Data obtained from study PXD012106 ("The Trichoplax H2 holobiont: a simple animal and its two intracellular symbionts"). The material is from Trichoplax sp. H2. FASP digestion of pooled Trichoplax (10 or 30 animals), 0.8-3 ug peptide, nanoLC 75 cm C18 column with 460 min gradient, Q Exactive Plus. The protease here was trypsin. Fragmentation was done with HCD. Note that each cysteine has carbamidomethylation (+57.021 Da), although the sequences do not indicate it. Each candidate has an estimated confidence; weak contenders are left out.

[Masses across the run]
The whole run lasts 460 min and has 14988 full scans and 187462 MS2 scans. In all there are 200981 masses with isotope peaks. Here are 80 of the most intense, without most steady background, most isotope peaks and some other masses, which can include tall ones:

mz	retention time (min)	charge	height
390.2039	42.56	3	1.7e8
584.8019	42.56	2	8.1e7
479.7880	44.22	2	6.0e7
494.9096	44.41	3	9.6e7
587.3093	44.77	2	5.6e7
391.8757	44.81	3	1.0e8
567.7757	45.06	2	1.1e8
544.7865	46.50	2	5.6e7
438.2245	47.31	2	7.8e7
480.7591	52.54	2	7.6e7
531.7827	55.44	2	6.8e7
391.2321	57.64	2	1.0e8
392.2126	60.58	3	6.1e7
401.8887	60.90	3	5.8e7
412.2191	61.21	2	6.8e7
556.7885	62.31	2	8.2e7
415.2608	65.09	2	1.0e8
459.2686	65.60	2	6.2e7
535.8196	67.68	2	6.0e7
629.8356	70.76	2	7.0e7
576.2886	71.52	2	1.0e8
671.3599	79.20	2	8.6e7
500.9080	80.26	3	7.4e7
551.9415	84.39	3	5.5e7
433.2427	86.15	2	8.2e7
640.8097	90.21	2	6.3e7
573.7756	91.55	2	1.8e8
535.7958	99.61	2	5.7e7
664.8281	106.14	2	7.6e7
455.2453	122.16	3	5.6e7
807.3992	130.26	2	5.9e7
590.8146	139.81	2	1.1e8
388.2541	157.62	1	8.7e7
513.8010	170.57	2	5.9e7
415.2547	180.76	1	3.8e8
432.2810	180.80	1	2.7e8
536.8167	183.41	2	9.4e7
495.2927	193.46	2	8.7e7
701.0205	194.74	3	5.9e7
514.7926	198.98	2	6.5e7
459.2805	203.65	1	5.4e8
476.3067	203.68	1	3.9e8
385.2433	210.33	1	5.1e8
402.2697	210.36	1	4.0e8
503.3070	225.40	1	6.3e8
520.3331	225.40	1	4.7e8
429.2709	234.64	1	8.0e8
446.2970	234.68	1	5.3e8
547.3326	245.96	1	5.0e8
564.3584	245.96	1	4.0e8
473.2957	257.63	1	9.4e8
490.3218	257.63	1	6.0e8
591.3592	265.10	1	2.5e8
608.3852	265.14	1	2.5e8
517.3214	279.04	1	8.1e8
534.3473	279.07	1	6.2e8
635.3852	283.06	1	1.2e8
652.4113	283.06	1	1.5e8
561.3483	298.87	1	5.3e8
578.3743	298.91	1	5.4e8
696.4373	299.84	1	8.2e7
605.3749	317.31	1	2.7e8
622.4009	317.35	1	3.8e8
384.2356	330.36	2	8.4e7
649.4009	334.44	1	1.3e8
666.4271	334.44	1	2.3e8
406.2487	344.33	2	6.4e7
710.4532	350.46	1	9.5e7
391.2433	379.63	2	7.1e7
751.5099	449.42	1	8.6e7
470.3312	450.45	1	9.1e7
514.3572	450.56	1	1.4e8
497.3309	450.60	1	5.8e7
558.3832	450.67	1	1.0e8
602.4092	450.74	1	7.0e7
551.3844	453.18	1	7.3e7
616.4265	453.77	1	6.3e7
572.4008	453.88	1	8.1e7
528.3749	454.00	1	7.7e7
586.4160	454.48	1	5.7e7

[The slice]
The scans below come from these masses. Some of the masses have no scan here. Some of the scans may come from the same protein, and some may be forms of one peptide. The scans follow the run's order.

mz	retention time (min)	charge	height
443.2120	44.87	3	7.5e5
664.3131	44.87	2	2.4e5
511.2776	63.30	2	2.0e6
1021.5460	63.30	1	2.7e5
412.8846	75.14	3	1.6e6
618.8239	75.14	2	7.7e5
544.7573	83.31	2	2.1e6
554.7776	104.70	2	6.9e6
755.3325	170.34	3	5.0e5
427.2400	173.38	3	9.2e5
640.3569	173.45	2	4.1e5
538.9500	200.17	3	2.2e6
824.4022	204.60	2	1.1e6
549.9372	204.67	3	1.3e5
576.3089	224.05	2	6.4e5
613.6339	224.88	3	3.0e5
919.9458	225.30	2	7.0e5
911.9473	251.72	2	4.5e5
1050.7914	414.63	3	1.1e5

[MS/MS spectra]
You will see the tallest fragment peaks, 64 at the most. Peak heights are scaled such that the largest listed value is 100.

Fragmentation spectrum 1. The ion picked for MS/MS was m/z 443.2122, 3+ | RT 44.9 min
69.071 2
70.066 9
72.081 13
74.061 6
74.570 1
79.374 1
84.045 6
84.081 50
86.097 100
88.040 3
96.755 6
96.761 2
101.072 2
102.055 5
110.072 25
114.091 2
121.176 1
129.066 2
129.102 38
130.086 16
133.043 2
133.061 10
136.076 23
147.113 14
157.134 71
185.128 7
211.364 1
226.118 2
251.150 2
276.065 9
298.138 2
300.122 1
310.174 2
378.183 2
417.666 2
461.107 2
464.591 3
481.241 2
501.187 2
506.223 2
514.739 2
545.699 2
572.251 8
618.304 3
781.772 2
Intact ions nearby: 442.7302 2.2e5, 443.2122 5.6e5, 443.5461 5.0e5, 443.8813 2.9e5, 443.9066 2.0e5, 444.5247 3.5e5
Suggested sequence: AIDCLHHNGYK, confident, 99%
Protein: AB hydrolase-1 domain-containing protein (TRIADDRAFT_64238, B3S705, Trichoplax adhaerens)
Peak identities: 147.113 is y1 +K, 74.061 is y1^2, 310.174 is y2 +Y, 481.241 is y4 +NG, 618.304 is y5 +H, 378.183 is y6^2 +H, 514.739 is y8^2 +CL, 572.251 is y9^2 +D, 185.128 is b2 +AI, 129.102 is y1-H2O, 130.086 is y1-NH3, 506.223 is y8-NH3^2, 157.134 is a2, 251.150 is internal LH, 276.065 is internal DC, 84.081 is imm(K-NH3), 86.097 is imm(L/I), 88.040 is imm(D), 110.072 is imm(H), 133.043 is imm(C(cam)), 136.076 is imm(Y)

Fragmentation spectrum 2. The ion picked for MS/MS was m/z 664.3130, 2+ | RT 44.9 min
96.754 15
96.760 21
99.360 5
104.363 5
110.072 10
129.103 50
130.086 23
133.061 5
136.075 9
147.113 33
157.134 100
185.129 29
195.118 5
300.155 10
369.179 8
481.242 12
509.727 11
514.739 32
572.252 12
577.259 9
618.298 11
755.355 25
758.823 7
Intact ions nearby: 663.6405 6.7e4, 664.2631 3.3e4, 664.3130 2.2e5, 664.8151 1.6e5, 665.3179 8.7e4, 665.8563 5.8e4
The same neutral mass as scan 1, at another charge and at about the same time. The peaks in common include scan 1's b2, y1, y4, y5, y8^2 and y9^2.
Suggested sequence: AIDCLHHNGYK, confident, 99%
Protein: AB hydrolase-1 domain-containing protein (TRIADDRAFT_64238, B3S705, Trichoplax adhaerens)
Peak identities: 147.113 is y1 +K, 481.242 is y4 +NGY, 618.298 is y5 +H, 755.355 is y6 +H, 514.739 is y8^2 +CL, 572.252 is y9^2 +D, 185.129 is b2 +AI, 300.155 is b3 +D, 509.727 is b9^2, 129.103 is y1-H2O, 130.086 is y1-NH3, 157.134 is a2, 110.072 is imm(H), 136.075 is imm(Y)

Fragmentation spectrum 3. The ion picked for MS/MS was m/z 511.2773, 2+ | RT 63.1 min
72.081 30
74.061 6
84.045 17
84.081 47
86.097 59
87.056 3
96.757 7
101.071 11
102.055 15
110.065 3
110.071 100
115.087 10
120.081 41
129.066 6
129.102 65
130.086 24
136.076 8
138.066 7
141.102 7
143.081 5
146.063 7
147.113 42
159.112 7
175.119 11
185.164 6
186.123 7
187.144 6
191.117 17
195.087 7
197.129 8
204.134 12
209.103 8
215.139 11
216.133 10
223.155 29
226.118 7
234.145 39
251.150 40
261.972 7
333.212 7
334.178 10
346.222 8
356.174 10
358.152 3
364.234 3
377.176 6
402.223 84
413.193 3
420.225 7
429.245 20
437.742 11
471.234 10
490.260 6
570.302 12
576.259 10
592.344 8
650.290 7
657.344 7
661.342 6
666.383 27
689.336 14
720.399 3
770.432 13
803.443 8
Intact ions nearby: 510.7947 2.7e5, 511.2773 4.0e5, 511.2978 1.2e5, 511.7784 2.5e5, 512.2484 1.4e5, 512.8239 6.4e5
Suggested sequence: FAHGYIVSK, confident, 99%
Protein: AB hydrolase-1 domain-containing protein (TRIADDRAFT_64238, B3S705, Trichoplax adhaerens)
Peak identities: 147.113 is y1 +K, 234.145 is y2 +S, 333.212 is y3 +V, 666.383 is y6 +GYI, 803.443 is y7 +H, 402.223 is y7^2, 437.742 is y8^2 +A, 356.174 is b3 +FAH, 413.193 is b4 +G, 576.259 is b5 +Y, 689.336 is b6 +I, 129.102 is y1-H2O, 130.086 is y1-NH3, 216.133 is y2-H2O, 215.139 is y4-NH3^2, 191.117 is a2, 661.342 is a6, 195.087 is internal HG, 209.103 is internal AH, 334.178 is internal GYI, 358.152 is internal HGY, 471.234 is internal HGYI, 72.081 is imm(V), 84.081 is imm(K-NH3), 86.097 is imm(L/I), 110.071 is imm(H), 120.081 is imm(F), 136.076 is imm(Y)

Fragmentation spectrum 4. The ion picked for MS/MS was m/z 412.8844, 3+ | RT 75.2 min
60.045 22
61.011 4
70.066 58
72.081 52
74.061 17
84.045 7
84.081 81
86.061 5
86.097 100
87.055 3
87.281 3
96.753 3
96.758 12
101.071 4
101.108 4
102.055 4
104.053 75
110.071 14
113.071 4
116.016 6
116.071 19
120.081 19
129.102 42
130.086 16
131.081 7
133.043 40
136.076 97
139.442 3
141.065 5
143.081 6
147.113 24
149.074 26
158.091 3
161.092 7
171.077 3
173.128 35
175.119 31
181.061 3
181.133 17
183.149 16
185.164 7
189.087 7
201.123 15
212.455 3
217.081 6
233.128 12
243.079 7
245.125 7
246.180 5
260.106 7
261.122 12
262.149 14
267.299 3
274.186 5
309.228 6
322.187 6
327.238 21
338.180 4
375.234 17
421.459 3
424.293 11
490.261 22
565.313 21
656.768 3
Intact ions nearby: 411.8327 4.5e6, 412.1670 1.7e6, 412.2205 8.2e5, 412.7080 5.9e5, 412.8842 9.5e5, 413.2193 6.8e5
Suggested sequence: KVVPYCDISR, confident, 99%
Protein: AB hydrolase-1 domain-containing protein (TRIADDRAFT_64238, B3S705, Trichoplax adhaerens)
Peak identities: 175.119 is y1 +R, 262.149 is y2 +S, 375.234 is y3 +I, 490.261 is y4 +D, 327.238 is b3 +KVV, 424.293 is b4 +P, 158.091 is y1-NH3, 245.125 is y2-NH3, 309.228 is b3-H2O, 101.108 is a1, 60.045 is imm(S), 70.066 is imm(P), 72.081 is imm(V), 84.081 is imm(K-NH3), 86.097 is imm(L/I), 133.043 is imm(C(cam)), 136.076 is imm(Y)

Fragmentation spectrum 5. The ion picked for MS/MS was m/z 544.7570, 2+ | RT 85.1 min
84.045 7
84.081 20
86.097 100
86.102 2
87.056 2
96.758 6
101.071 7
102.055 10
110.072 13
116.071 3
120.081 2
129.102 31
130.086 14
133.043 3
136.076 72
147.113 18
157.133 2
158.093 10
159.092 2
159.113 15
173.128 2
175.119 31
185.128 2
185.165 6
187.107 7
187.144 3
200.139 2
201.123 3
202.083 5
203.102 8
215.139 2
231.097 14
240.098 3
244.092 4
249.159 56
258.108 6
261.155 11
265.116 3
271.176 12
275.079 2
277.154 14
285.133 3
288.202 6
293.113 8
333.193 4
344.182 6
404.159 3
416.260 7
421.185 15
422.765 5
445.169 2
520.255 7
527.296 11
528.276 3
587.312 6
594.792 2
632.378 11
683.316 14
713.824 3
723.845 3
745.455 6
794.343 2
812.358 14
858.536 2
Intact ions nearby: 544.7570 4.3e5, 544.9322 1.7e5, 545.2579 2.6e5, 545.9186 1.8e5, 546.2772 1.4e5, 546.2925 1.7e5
Suggested sequence: LYEYVCNK, confident, 99%
Protein: AB hydrolase-1 domain-containing protein (TRIADDRAFT_64238, B3S705, Trichoplax adhaerens)
Peak identities: 147.113 is y1 +K, 261.155 is y2 +N, 421.185 is y3 +C, 520.255 is y4 +V, 683.316 is y5 +Y, 812.358 is y6 +E, 277.154 is b2 +LY, 129.102 is y1-H2O, 130.086 is y1-NH3, 404.159 is y3-NH3, 794.343 is y6-H2O, 249.159 is a2, 265.116 is internal YE-CO, 275.079 is internal CN, 293.113 is internal YE, 84.045 is imm(E-H2O), 84.081 is imm(K-NH3), 86.097 is imm(L/I), 87.056 is imm(N), 102.055 is imm(E), 133.043 is imm(C(cam)), 136.076 is imm(Y)

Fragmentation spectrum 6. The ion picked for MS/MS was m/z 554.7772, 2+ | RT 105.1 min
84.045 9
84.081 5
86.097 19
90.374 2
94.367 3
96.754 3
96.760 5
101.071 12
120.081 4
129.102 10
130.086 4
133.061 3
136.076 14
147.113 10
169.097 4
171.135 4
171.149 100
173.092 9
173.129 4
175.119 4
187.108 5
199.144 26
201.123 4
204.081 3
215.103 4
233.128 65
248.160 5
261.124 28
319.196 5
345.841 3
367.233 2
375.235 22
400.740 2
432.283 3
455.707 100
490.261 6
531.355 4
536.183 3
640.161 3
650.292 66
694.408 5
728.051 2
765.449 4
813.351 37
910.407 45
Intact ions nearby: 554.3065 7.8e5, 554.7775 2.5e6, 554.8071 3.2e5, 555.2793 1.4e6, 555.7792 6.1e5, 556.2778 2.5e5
Compared with scan 4, this peptide measures about 128.09 Da lighter. Recurring here: scan 4's y1, y3 and y4. Shifted by that mass: scan 4's b3 to 199.144 (b2 here).
Suggested sequence: VVPYCDISR, confident, 99%
Protein: AB hydrolase-1 domain-containing protein (TRIADDRAFT_64238, B3S705, Trichoplax adhaerens)
Peak identities: 175.119 is y1 +R, 375.235 is y3 +IS, 490.261 is y4 +D, 650.292 is y5 +C, 813.351 is y6 +Y, 910.407 is y7 +P, 455.707 is y7^2, 199.144 is b2 +VV, 171.149 is a2, 173.129 is internal IS-CO, 201.123 is internal IS, 233.128 is internal PY-CO, 261.124 is internal PY, 536.183 is internal PYCD, 86.097 is imm(L/I), 136.076 is imm(Y)
Probably mixed in: VDQAYVIATK (2+, m/z 554.31): 147.113 is y1, 215.103 is b2, 248.160 is y2, 319.196 is y3, 432.283 is y4, 694.408 is y6, 765.449 is y7

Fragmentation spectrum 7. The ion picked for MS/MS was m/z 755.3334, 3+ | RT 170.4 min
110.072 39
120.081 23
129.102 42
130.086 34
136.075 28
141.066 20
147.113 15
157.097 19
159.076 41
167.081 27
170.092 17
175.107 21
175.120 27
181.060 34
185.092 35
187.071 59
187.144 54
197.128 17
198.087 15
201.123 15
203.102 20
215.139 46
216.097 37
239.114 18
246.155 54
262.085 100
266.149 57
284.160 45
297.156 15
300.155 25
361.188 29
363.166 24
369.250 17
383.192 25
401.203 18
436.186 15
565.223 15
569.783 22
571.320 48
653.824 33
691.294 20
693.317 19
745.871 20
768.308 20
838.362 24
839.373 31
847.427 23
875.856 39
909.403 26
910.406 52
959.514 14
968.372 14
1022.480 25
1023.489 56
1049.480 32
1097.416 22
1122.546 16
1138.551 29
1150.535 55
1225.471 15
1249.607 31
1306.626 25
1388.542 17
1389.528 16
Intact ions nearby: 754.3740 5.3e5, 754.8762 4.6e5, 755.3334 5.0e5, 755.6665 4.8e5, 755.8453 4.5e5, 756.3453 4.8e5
Suggested sequence: GEITLSQFYQECDKECEK, confident, 99%
Protein: AB hydrolase-1 domain-containing protein (TRIADDRAFT_64238, B3S705, Trichoplax adhaerens)
Peak identities: 147.113 is y1 +K, 436.186 is y3 +CE, 565.223 is y4 +E, 693.317 is y5 +K, 968.372 is y7 +CD, 1097.416 is y8 +E, 1225.471 is y9 +Q, 1388.542 is y10 +Y, 768.308 is y11^2 +F, 875.856 is y13^2 +SQ, 187.071 is b2 +GE, 300.155 is b3 +I, 401.203 is b4 +T, 129.102 is y1-H2O, 130.086 is y1-NH3, 383.192 is b4-H2O, 1022.480 is b9-NH3, 1150.535 is b10-NH3, 159.076 is a2, 363.166 is internal SQF, 120.081 is imm(F), 136.075 is imm(Y)
Probably mixed in: NM(ox)VTSDFEPLDAR (2+, m/z 755.84): 175.120 is y1, 246.155 is y2, 262.085 is b2, 571.320 is y5, 847.427 is y7, 1049.480 is y9, 1249.607 is y11

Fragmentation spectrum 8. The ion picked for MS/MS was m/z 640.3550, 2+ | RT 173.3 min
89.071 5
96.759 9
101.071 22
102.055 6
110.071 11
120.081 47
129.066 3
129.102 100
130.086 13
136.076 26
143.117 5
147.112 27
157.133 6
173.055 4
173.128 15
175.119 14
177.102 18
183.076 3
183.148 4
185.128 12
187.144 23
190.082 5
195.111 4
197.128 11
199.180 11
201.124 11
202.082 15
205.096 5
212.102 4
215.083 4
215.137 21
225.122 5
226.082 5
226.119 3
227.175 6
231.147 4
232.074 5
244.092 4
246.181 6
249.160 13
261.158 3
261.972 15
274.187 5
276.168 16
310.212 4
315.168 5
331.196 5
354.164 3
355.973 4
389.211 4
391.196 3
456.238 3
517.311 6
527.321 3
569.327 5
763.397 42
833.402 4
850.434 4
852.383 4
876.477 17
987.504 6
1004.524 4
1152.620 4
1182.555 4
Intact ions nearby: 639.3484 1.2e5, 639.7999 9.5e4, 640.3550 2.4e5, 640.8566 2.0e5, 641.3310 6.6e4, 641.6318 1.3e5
Suggested sequence: KFQLPEGFSVK, confident, 99%
Protein: AB hydrolase-1 domain-containing protein (TRIADDRAFT_64238, B3S705, Trichoplax adhaerens)
Peak identities: 147.112 is y1 +K, 246.181 is y2 +V, 763.397 is y7, 876.477 is y8 +L, 1004.524 is y9 +Q, 276.168 is b2 +KF, 517.311 is b4 +QL, 129.102 is y1-H2O, 130.086 is y1-NH3, 987.504 is y9-NH3, 391.196 is internal GFSV, 101.071 is imm(Q), 102.055 is imm(E), 120.081 is imm(F)

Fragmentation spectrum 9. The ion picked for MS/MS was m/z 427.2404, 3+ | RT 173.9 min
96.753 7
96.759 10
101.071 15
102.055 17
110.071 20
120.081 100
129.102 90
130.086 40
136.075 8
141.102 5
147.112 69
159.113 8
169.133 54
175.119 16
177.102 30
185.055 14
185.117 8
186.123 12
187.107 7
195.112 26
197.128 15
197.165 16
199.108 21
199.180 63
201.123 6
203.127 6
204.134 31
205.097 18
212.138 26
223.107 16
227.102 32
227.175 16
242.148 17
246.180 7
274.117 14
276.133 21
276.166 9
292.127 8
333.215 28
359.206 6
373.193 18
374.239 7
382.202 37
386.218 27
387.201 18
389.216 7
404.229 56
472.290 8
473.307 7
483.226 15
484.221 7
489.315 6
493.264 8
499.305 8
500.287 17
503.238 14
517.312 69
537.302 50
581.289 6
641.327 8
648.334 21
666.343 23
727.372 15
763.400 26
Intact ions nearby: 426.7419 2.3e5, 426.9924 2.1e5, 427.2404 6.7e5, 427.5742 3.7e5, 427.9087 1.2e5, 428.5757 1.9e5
The same neutral mass as scan 8, in a different charge state. The peaks in common include scan 8's b2, b4, y1, y2 and y7.
Suggested sequence: KFQLPEGFSVK, confident, 99%
Protein: AB hydrolase-1 domain-containing protein (TRIADDRAFT_64238, B3S705, Trichoplax adhaerens)
Peak identities: 147.112 is y1 +K, 246.180 is y2 +V, 333.215 is y3 +S, 537.302 is y5 +GF, 666.343 is y6 +E, 763.400 is y7 +P, 382.202 is y7^2, 276.166 is b2 +KF, 404.229 is b3 +Q, 517.312 is b4 +L, 129.102 is y1-H2O, 130.086 is y1-NH3, 648.334 is y6-H2O, 373.193 is y7-H2O^2, 386.218 is b3-H2O, 387.201 is b3-NH3, 499.305 is b4-H2O, 500.287 is b4-NH3, 489.315 is a4, 159.113 is internal SV-CO, 177.102 is internal GF-CO, 187.107 is internal SV, 199.108 is internal PE-CO, 205.097 is internal GF, 227.102 is internal PE, 242.148 is internal QL, 274.117 is internal GFS-H2O, 276.133 is internal FQ, 292.127 is internal GFS, 389.216 is internal FQL, 101.071 is imm(Q), 102.055 is imm(E), 120.081 is imm(F)

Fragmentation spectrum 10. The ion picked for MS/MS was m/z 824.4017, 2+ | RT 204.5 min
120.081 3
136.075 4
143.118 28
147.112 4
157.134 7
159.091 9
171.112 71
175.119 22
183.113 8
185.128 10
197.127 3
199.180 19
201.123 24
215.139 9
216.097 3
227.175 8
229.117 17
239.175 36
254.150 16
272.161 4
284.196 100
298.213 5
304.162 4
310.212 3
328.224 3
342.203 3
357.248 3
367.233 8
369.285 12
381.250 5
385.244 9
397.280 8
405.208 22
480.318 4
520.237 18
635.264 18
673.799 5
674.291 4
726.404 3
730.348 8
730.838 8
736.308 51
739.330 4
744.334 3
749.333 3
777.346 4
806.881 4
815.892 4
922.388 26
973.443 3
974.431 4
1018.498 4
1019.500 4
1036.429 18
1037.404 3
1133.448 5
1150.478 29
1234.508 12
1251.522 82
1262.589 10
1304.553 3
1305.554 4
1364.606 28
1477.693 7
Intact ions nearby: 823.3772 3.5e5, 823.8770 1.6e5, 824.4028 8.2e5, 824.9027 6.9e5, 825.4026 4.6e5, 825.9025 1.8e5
Suggested sequence: VALLTNNWTDDTER, confident, 99%
Protein: AB hydrolase-1 domain-containing protein (TRIADDRAFT_64238, B3S705, Trichoplax adhaerens)
Peak identities: 175.119 is y1 +R, 304.162 is y2 +E, 405.208 is y3 +T, 520.237 is y4 +D, 635.264 is y5 +D, 736.308 is y6 +T, 922.388 is y7 +W, 1036.429 is y8 +N, 1150.478 is y9 +N, 1251.522 is y10 +T, 1364.606 is y11 +L, 1477.693 is y12 +L, 171.112 is b2 +VA, 284.196 is b3 +L, 397.280 is b4 +L, 726.404 is b7 +TNN, 1133.448 is y9-NH3, 1234.508 is y10-NH3, 673.799 is y11-H2O^2, 674.291 is y11-NH3^2, 730.348 is y12-H2O^2, 730.838 is y12-NH3^2, 480.318 is b5-H2O, 143.118 is a2, 369.285 is a4, 815.892 is precursor-NH3^2, 157.134 is internal AL-CO, 185.128 is internal AL, 197.127 is internal LT-H2O, 199.180 is internal LL-CO, 215.139 is internal LT, 216.097 is internal TN, 227.175 is internal LL, 298.213 is internal ALL, 310.212 is internal LLT-H2O, 328.224 is internal LLT, 159.091 is imm(W)

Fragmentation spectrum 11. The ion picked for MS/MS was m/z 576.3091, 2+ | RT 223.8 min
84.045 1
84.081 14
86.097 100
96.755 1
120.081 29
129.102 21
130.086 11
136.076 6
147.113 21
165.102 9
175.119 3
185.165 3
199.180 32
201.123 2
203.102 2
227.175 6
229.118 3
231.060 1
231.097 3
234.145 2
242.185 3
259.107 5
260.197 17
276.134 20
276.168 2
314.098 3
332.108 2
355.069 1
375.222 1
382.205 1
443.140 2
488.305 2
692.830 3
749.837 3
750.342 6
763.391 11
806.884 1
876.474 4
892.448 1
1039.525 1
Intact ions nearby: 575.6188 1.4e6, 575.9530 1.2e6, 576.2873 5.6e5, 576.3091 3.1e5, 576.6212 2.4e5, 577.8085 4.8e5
Compared with scan 8, the neutral mass is about 128.09 Da lighter. Recurring here: that scan's y1, y7 and y8.
Suggested sequence: FQLPEGFSVK, probable, 90%
Protein: AB hydrolase-1 domain-containing protein (TRIADDRAFT_64238, B3S705, Trichoplax adhaerens)
Peak identities: 147.113 is y1 +K, 763.391 is y7, 382.205 is y7^2, 876.474 is y8 +L, 276.134 is b2 +FQ, 129.102 is y1-H2O, 130.086 is y1-NH3, 259.107 is b2-NH3, 84.045 is imm(E-H2O), 84.081 is imm(K-NH3), 86.097 is imm(L/I), 120.081 is imm(F)

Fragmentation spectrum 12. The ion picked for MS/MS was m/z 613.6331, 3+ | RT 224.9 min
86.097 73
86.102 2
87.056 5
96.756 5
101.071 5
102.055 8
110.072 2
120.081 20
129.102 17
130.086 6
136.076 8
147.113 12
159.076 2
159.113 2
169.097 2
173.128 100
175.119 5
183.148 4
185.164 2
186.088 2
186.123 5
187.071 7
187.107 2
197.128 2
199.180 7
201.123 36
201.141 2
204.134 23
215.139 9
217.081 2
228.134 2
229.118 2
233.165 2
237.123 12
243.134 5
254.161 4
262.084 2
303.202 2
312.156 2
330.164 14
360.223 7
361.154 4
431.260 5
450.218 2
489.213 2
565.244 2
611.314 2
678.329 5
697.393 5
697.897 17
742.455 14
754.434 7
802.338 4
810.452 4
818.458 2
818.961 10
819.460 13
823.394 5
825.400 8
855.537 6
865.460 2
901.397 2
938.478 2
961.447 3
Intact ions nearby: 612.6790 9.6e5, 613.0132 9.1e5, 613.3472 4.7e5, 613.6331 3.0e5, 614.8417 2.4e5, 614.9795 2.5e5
Suggested sequence: M(ox)NVQPSEVIFLDDSTK, confident, 99%
Protein: AB hydrolase-1 domain-containing protein (TRIADDRAFT_64238, B3S705, Trichoplax adhaerens)
Peak identities: 147.113 is y1 +K, 450.218 is y4 +DST, 565.244 is y5 +D, 678.329 is y6 +L, 825.400 is y7 +F, 938.478 is y8 +I, 262.084 is b2 +M(ox)N, 361.154 is b3 +V, 489.213 is b4 +Q, 802.338 is b7 +PSE, 901.397 is b8 +V, 129.102 is y1-H2O, 130.086 is y1-NH3, 86.097 is imm(L/I), 87.056 is imm(N), 101.071 is imm(Q), 102.055 is imm(E), 120.081 is imm(F)
Probably mixed in: SLEIPRPIEGVDVAGVGK (3+, m/z 612.68): 201.123 is b2, 204.134 is y2, 303.202 is y3, 330.164 is b3, 360.223 is y4, 431.260 is y5

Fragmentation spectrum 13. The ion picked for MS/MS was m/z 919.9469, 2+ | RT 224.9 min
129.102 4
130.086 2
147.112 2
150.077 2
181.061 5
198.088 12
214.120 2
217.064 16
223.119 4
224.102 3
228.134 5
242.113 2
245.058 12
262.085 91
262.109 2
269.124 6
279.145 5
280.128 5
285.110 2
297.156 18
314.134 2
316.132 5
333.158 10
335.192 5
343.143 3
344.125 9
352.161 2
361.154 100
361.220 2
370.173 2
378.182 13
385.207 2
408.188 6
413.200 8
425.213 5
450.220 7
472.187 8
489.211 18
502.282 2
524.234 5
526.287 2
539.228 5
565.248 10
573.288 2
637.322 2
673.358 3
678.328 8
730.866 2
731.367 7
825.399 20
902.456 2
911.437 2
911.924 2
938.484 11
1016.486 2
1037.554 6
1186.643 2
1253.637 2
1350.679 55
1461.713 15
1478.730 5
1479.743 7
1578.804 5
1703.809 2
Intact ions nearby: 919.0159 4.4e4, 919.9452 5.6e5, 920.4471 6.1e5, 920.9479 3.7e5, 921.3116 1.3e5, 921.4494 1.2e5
Same neutral mass as scan 12, at another charge and at about the same time. Shared peaks include that scan's b3, b4, y1, y4, y5, y6, y7 and y8.
Suggested sequence: M(ox)NVQPSEVIFLDDSTK, confident, 99%
Protein: AB hydrolase-1 domain-containing protein (TRIADDRAFT_64238, B3S705, Trichoplax adhaerens)
Peak identities: 147.112 is y1 +K, 335.192 is y3 +ST, 450.220 is y4 +D, 565.248 is y5 +D, 678.328 is y6 +L, 825.399 is y7 +F, 938.484 is y8 +I, 1037.554 is y9 +V, 1253.637 is y11 +SE, 1350.679 is y12 +P, 1478.730 is y13 +Q, 262.085 is b2 +M(ox)N, 361.154 is b3 +V, 489.211 is b4 +Q, 129.102 is y1-H2O, 130.086 is y1-NH3, 1461.713 is y13-NH3, 730.866 is y13-H2O^2, 731.367 is y13-NH3^2, 198.088 is b2-CH4SO, 245.058 is b2-NH3, 297.156 is b3-CH4SO, 343.143 is b3-H2O, 344.125 is b3-NH3, 425.213 is b4-CH4SO, 472.187 is b4-NH3, 333.158 is a3, 911.437 is precursor-NH3^2, 214.120 is internal NV, 228.134 is internal VQ, 314.134 is internal PSE, 413.200 is internal PSEV, 526.287 is internal PSEVI, 673.358 is internal PSEVIF, 1479.743 is y13 13C

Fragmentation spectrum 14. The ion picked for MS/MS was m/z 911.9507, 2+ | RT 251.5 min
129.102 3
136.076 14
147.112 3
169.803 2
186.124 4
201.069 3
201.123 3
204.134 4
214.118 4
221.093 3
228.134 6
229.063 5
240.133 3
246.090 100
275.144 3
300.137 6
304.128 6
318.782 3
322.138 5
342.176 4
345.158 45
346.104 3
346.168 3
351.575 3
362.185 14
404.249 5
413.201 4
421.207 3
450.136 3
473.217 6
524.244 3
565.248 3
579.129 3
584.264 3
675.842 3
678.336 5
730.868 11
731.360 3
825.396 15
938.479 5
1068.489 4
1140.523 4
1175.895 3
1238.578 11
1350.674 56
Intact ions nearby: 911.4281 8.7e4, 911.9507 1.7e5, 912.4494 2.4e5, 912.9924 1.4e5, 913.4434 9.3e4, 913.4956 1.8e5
Against scan 12, the neutral mass is about 15.99 Da lighter. Shared peaks include scan 12's y1, y5, y6, y7 and y8. Shifted by that mass: that scan's b2 to 246.090, b3 to 345.158, b4 to 473.217.
Suggested sequence: MNVQPSEVIFLDDSTK, confident, 99%
Protein: AB hydrolase-1 domain-containing protein (TRIADDRAFT_64238, B3S705, Trichoplax adhaerens)
Peak identities: 147.112 is y1 +K, 565.248 is y5, 678.336 is y6 +L, 825.396 is y7 +F, 938.479 is y8 +I, 1350.674 is y12, 675.842 is y12^2, 246.090 is b2 +MN, 345.158 is b3 +V, 473.217 is b4 +Q, 129.102 is y1-H2O, 730.868 is y13-H2O^2, 731.360 is y13-NH3^2, 229.063 is b2-NH3, 186.124 is internal NV-CO, 214.118 is internal NV, 228.134 is internal VQ, 342.176 is internal NVQ, 413.201 is internal PSEV

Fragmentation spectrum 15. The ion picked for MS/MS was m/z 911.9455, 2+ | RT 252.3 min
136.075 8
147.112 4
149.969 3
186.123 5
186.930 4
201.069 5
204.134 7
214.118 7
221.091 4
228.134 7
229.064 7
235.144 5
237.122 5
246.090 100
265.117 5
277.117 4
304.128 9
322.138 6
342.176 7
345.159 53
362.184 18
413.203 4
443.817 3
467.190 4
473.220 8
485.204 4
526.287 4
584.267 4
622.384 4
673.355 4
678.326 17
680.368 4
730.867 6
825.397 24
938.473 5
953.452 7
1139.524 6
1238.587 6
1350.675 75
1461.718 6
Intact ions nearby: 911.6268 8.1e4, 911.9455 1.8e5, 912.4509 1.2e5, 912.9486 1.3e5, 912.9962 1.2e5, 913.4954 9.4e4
The same precursor as scan 14. The peaks in common include scan 14's b2, b3, b4, y1, y6, y7, y8 and y12.
Suggested sequence: MNVQPSEVIFLDDSTK, probable, 90%
Protein: AB hydrolase-1 domain-containing protein (TRIADDRAFT_64238, B3S705, Trichoplax adhaerens)
Peak identities: 147.112 is y1 +K, 678.326 is y6, 825.397 is y7 +F, 938.473 is y8 +I, 1350.675 is y12, 246.090 is b2 +MN, 345.159 is b3 +V, 473.220 is b4 +Q, 1461.718 is y13-NH3, 730.867 is y13-H2O^2, 229.064 is b2-NH3, 186.123 is internal NV-CO, 214.118 is internal NV, 228.134 is internal VQ, 342.176 is internal NVQ, 413.203 is internal PSEV, 526.287 is internal PSEVI, 673.355 is internal PSEVIF

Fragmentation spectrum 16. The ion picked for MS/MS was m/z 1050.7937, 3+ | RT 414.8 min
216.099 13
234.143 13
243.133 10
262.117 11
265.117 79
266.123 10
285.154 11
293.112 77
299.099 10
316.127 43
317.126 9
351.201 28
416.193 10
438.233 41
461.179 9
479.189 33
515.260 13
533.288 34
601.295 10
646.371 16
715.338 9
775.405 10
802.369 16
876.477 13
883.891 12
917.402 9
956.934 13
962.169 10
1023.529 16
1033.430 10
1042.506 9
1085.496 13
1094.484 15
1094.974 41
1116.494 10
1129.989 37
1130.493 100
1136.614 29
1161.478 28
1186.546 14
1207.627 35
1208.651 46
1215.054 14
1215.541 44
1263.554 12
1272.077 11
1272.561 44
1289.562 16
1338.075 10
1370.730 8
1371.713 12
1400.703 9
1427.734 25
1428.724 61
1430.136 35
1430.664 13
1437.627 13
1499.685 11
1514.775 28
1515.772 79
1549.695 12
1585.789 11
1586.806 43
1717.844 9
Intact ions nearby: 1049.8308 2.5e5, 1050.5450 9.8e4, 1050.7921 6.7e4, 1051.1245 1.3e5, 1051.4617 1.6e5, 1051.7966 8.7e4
Suggested sequence: YEWENGLASGMFSELFKEDDSNYSFGK, confident, 99%
Protein: AB hydrolase-1 domain-containing protein (TRIADDRAFT_64238, B3S705, Trichoplax adhaerens)
Peak identities: 351.201 is y3 +FGK, 438.233 is y4 +S, 601.295 is y5 +Y, 715.338 is y6 +N, 802.369 is y7 +S, 917.402 is y8 +D, 1161.478 is y10 +ED, 1289.562 is y11 +K, 1549.695 is y13 +LF, 956.934 is y16^2 +FSE, 1094.484 is y19^2 +SGM, 1129.989 is y20^2 +A, 1186.546 is y21^2 +L, 1215.054 is y22^2 +G, 1272.077 is y23^2 +N, 293.112 is b2 +YE, 479.189 is b3 +W, 1272.561 is y11-NH3, 1085.496 is y19-H2O^2, 1263.554 is y23-NH3^2, 461.179 is b3-H2O, 1033.430 is b9-NH3, 265.117 is a2, 216.099 is internal ASG, 285.154 is internal NGL

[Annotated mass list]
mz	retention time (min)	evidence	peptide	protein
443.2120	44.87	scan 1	AIDCLHHNGYK	AB hydrolase-1 domain-containing protein (B3S705)
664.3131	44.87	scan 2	AIDCLHHNGYK	AB hydrolase-1 domain-containing protein (B3S705)
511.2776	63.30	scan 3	FAHGYIVSK	AB hydrolase-1 domain-containing protein (B3S705)
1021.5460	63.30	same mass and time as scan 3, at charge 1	FAHGYIVSK	AB hydrolase-1 domain-containing protein (B3S705)
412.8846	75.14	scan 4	KVVPYCDISR	AB hydrolase-1 domain-containing protein (B3S705)
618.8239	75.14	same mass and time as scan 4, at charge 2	KVVPYCDISR	AB hydrolase-1 domain-containing protein (B3S705)
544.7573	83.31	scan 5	LYEYVCNK	AB hydrolase-1 domain-containing protein (B3S705)
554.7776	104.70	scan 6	VVPYCDISR	AB hydrolase-1 domain-containing protein (B3S705)
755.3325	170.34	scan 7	GEITLSQFYQECDKECEK	AB hydrolase-1 domain-containing protein (B3S705)
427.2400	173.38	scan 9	KFQLPEGFSVK	AB hydrolase-1 domain-containing protein (B3S705)
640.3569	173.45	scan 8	KFQLPEGFSVK	AB hydrolase-1 domain-containing protein (B3S705)
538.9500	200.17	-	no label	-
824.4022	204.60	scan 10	VALLTNNWTDDTER	AB hydrolase-1 domain-containing protein (B3S705)
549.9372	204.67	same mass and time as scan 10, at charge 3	VALLTNNWTDDTER	AB hydrolase-1 domain-containing protein (B3S705)
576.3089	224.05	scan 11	FQLPEGFSVK	AB hydrolase-1 domain-containing protein (B3S705)
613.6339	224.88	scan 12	M(ox)NVQPSEVIFLDDSTK	AB hydrolase-1 domain-containing protein (B3S705)
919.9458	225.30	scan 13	M(ox)NVQPSEVIFLDDSTK	AB hydrolase-1 domain-containing protein (B3S705)
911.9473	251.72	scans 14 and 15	MNVQPSEVIFLDDSTK	AB hydrolase-1 domain-containing protein (B3S705)
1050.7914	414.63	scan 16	YEWENGLASGMFSELFKEDDSNYSFGK	AB hydrolase-1 domain-containing protein (B3S705)

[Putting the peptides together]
- Scans 1, 2, 3, 4, 5, 6, 7, 8, 9, 10, 11, 12, 13, 14, 15 and 16: 11 peptides of AB hydrolase-1 domain-containing protein (TRIADDRAFT_64238, B3S705, Trichoplax adhaerens). These scans cover residues 29-55, 59-76, 82-92, 111-135, 168-191 and 227-245 of its 559 residues.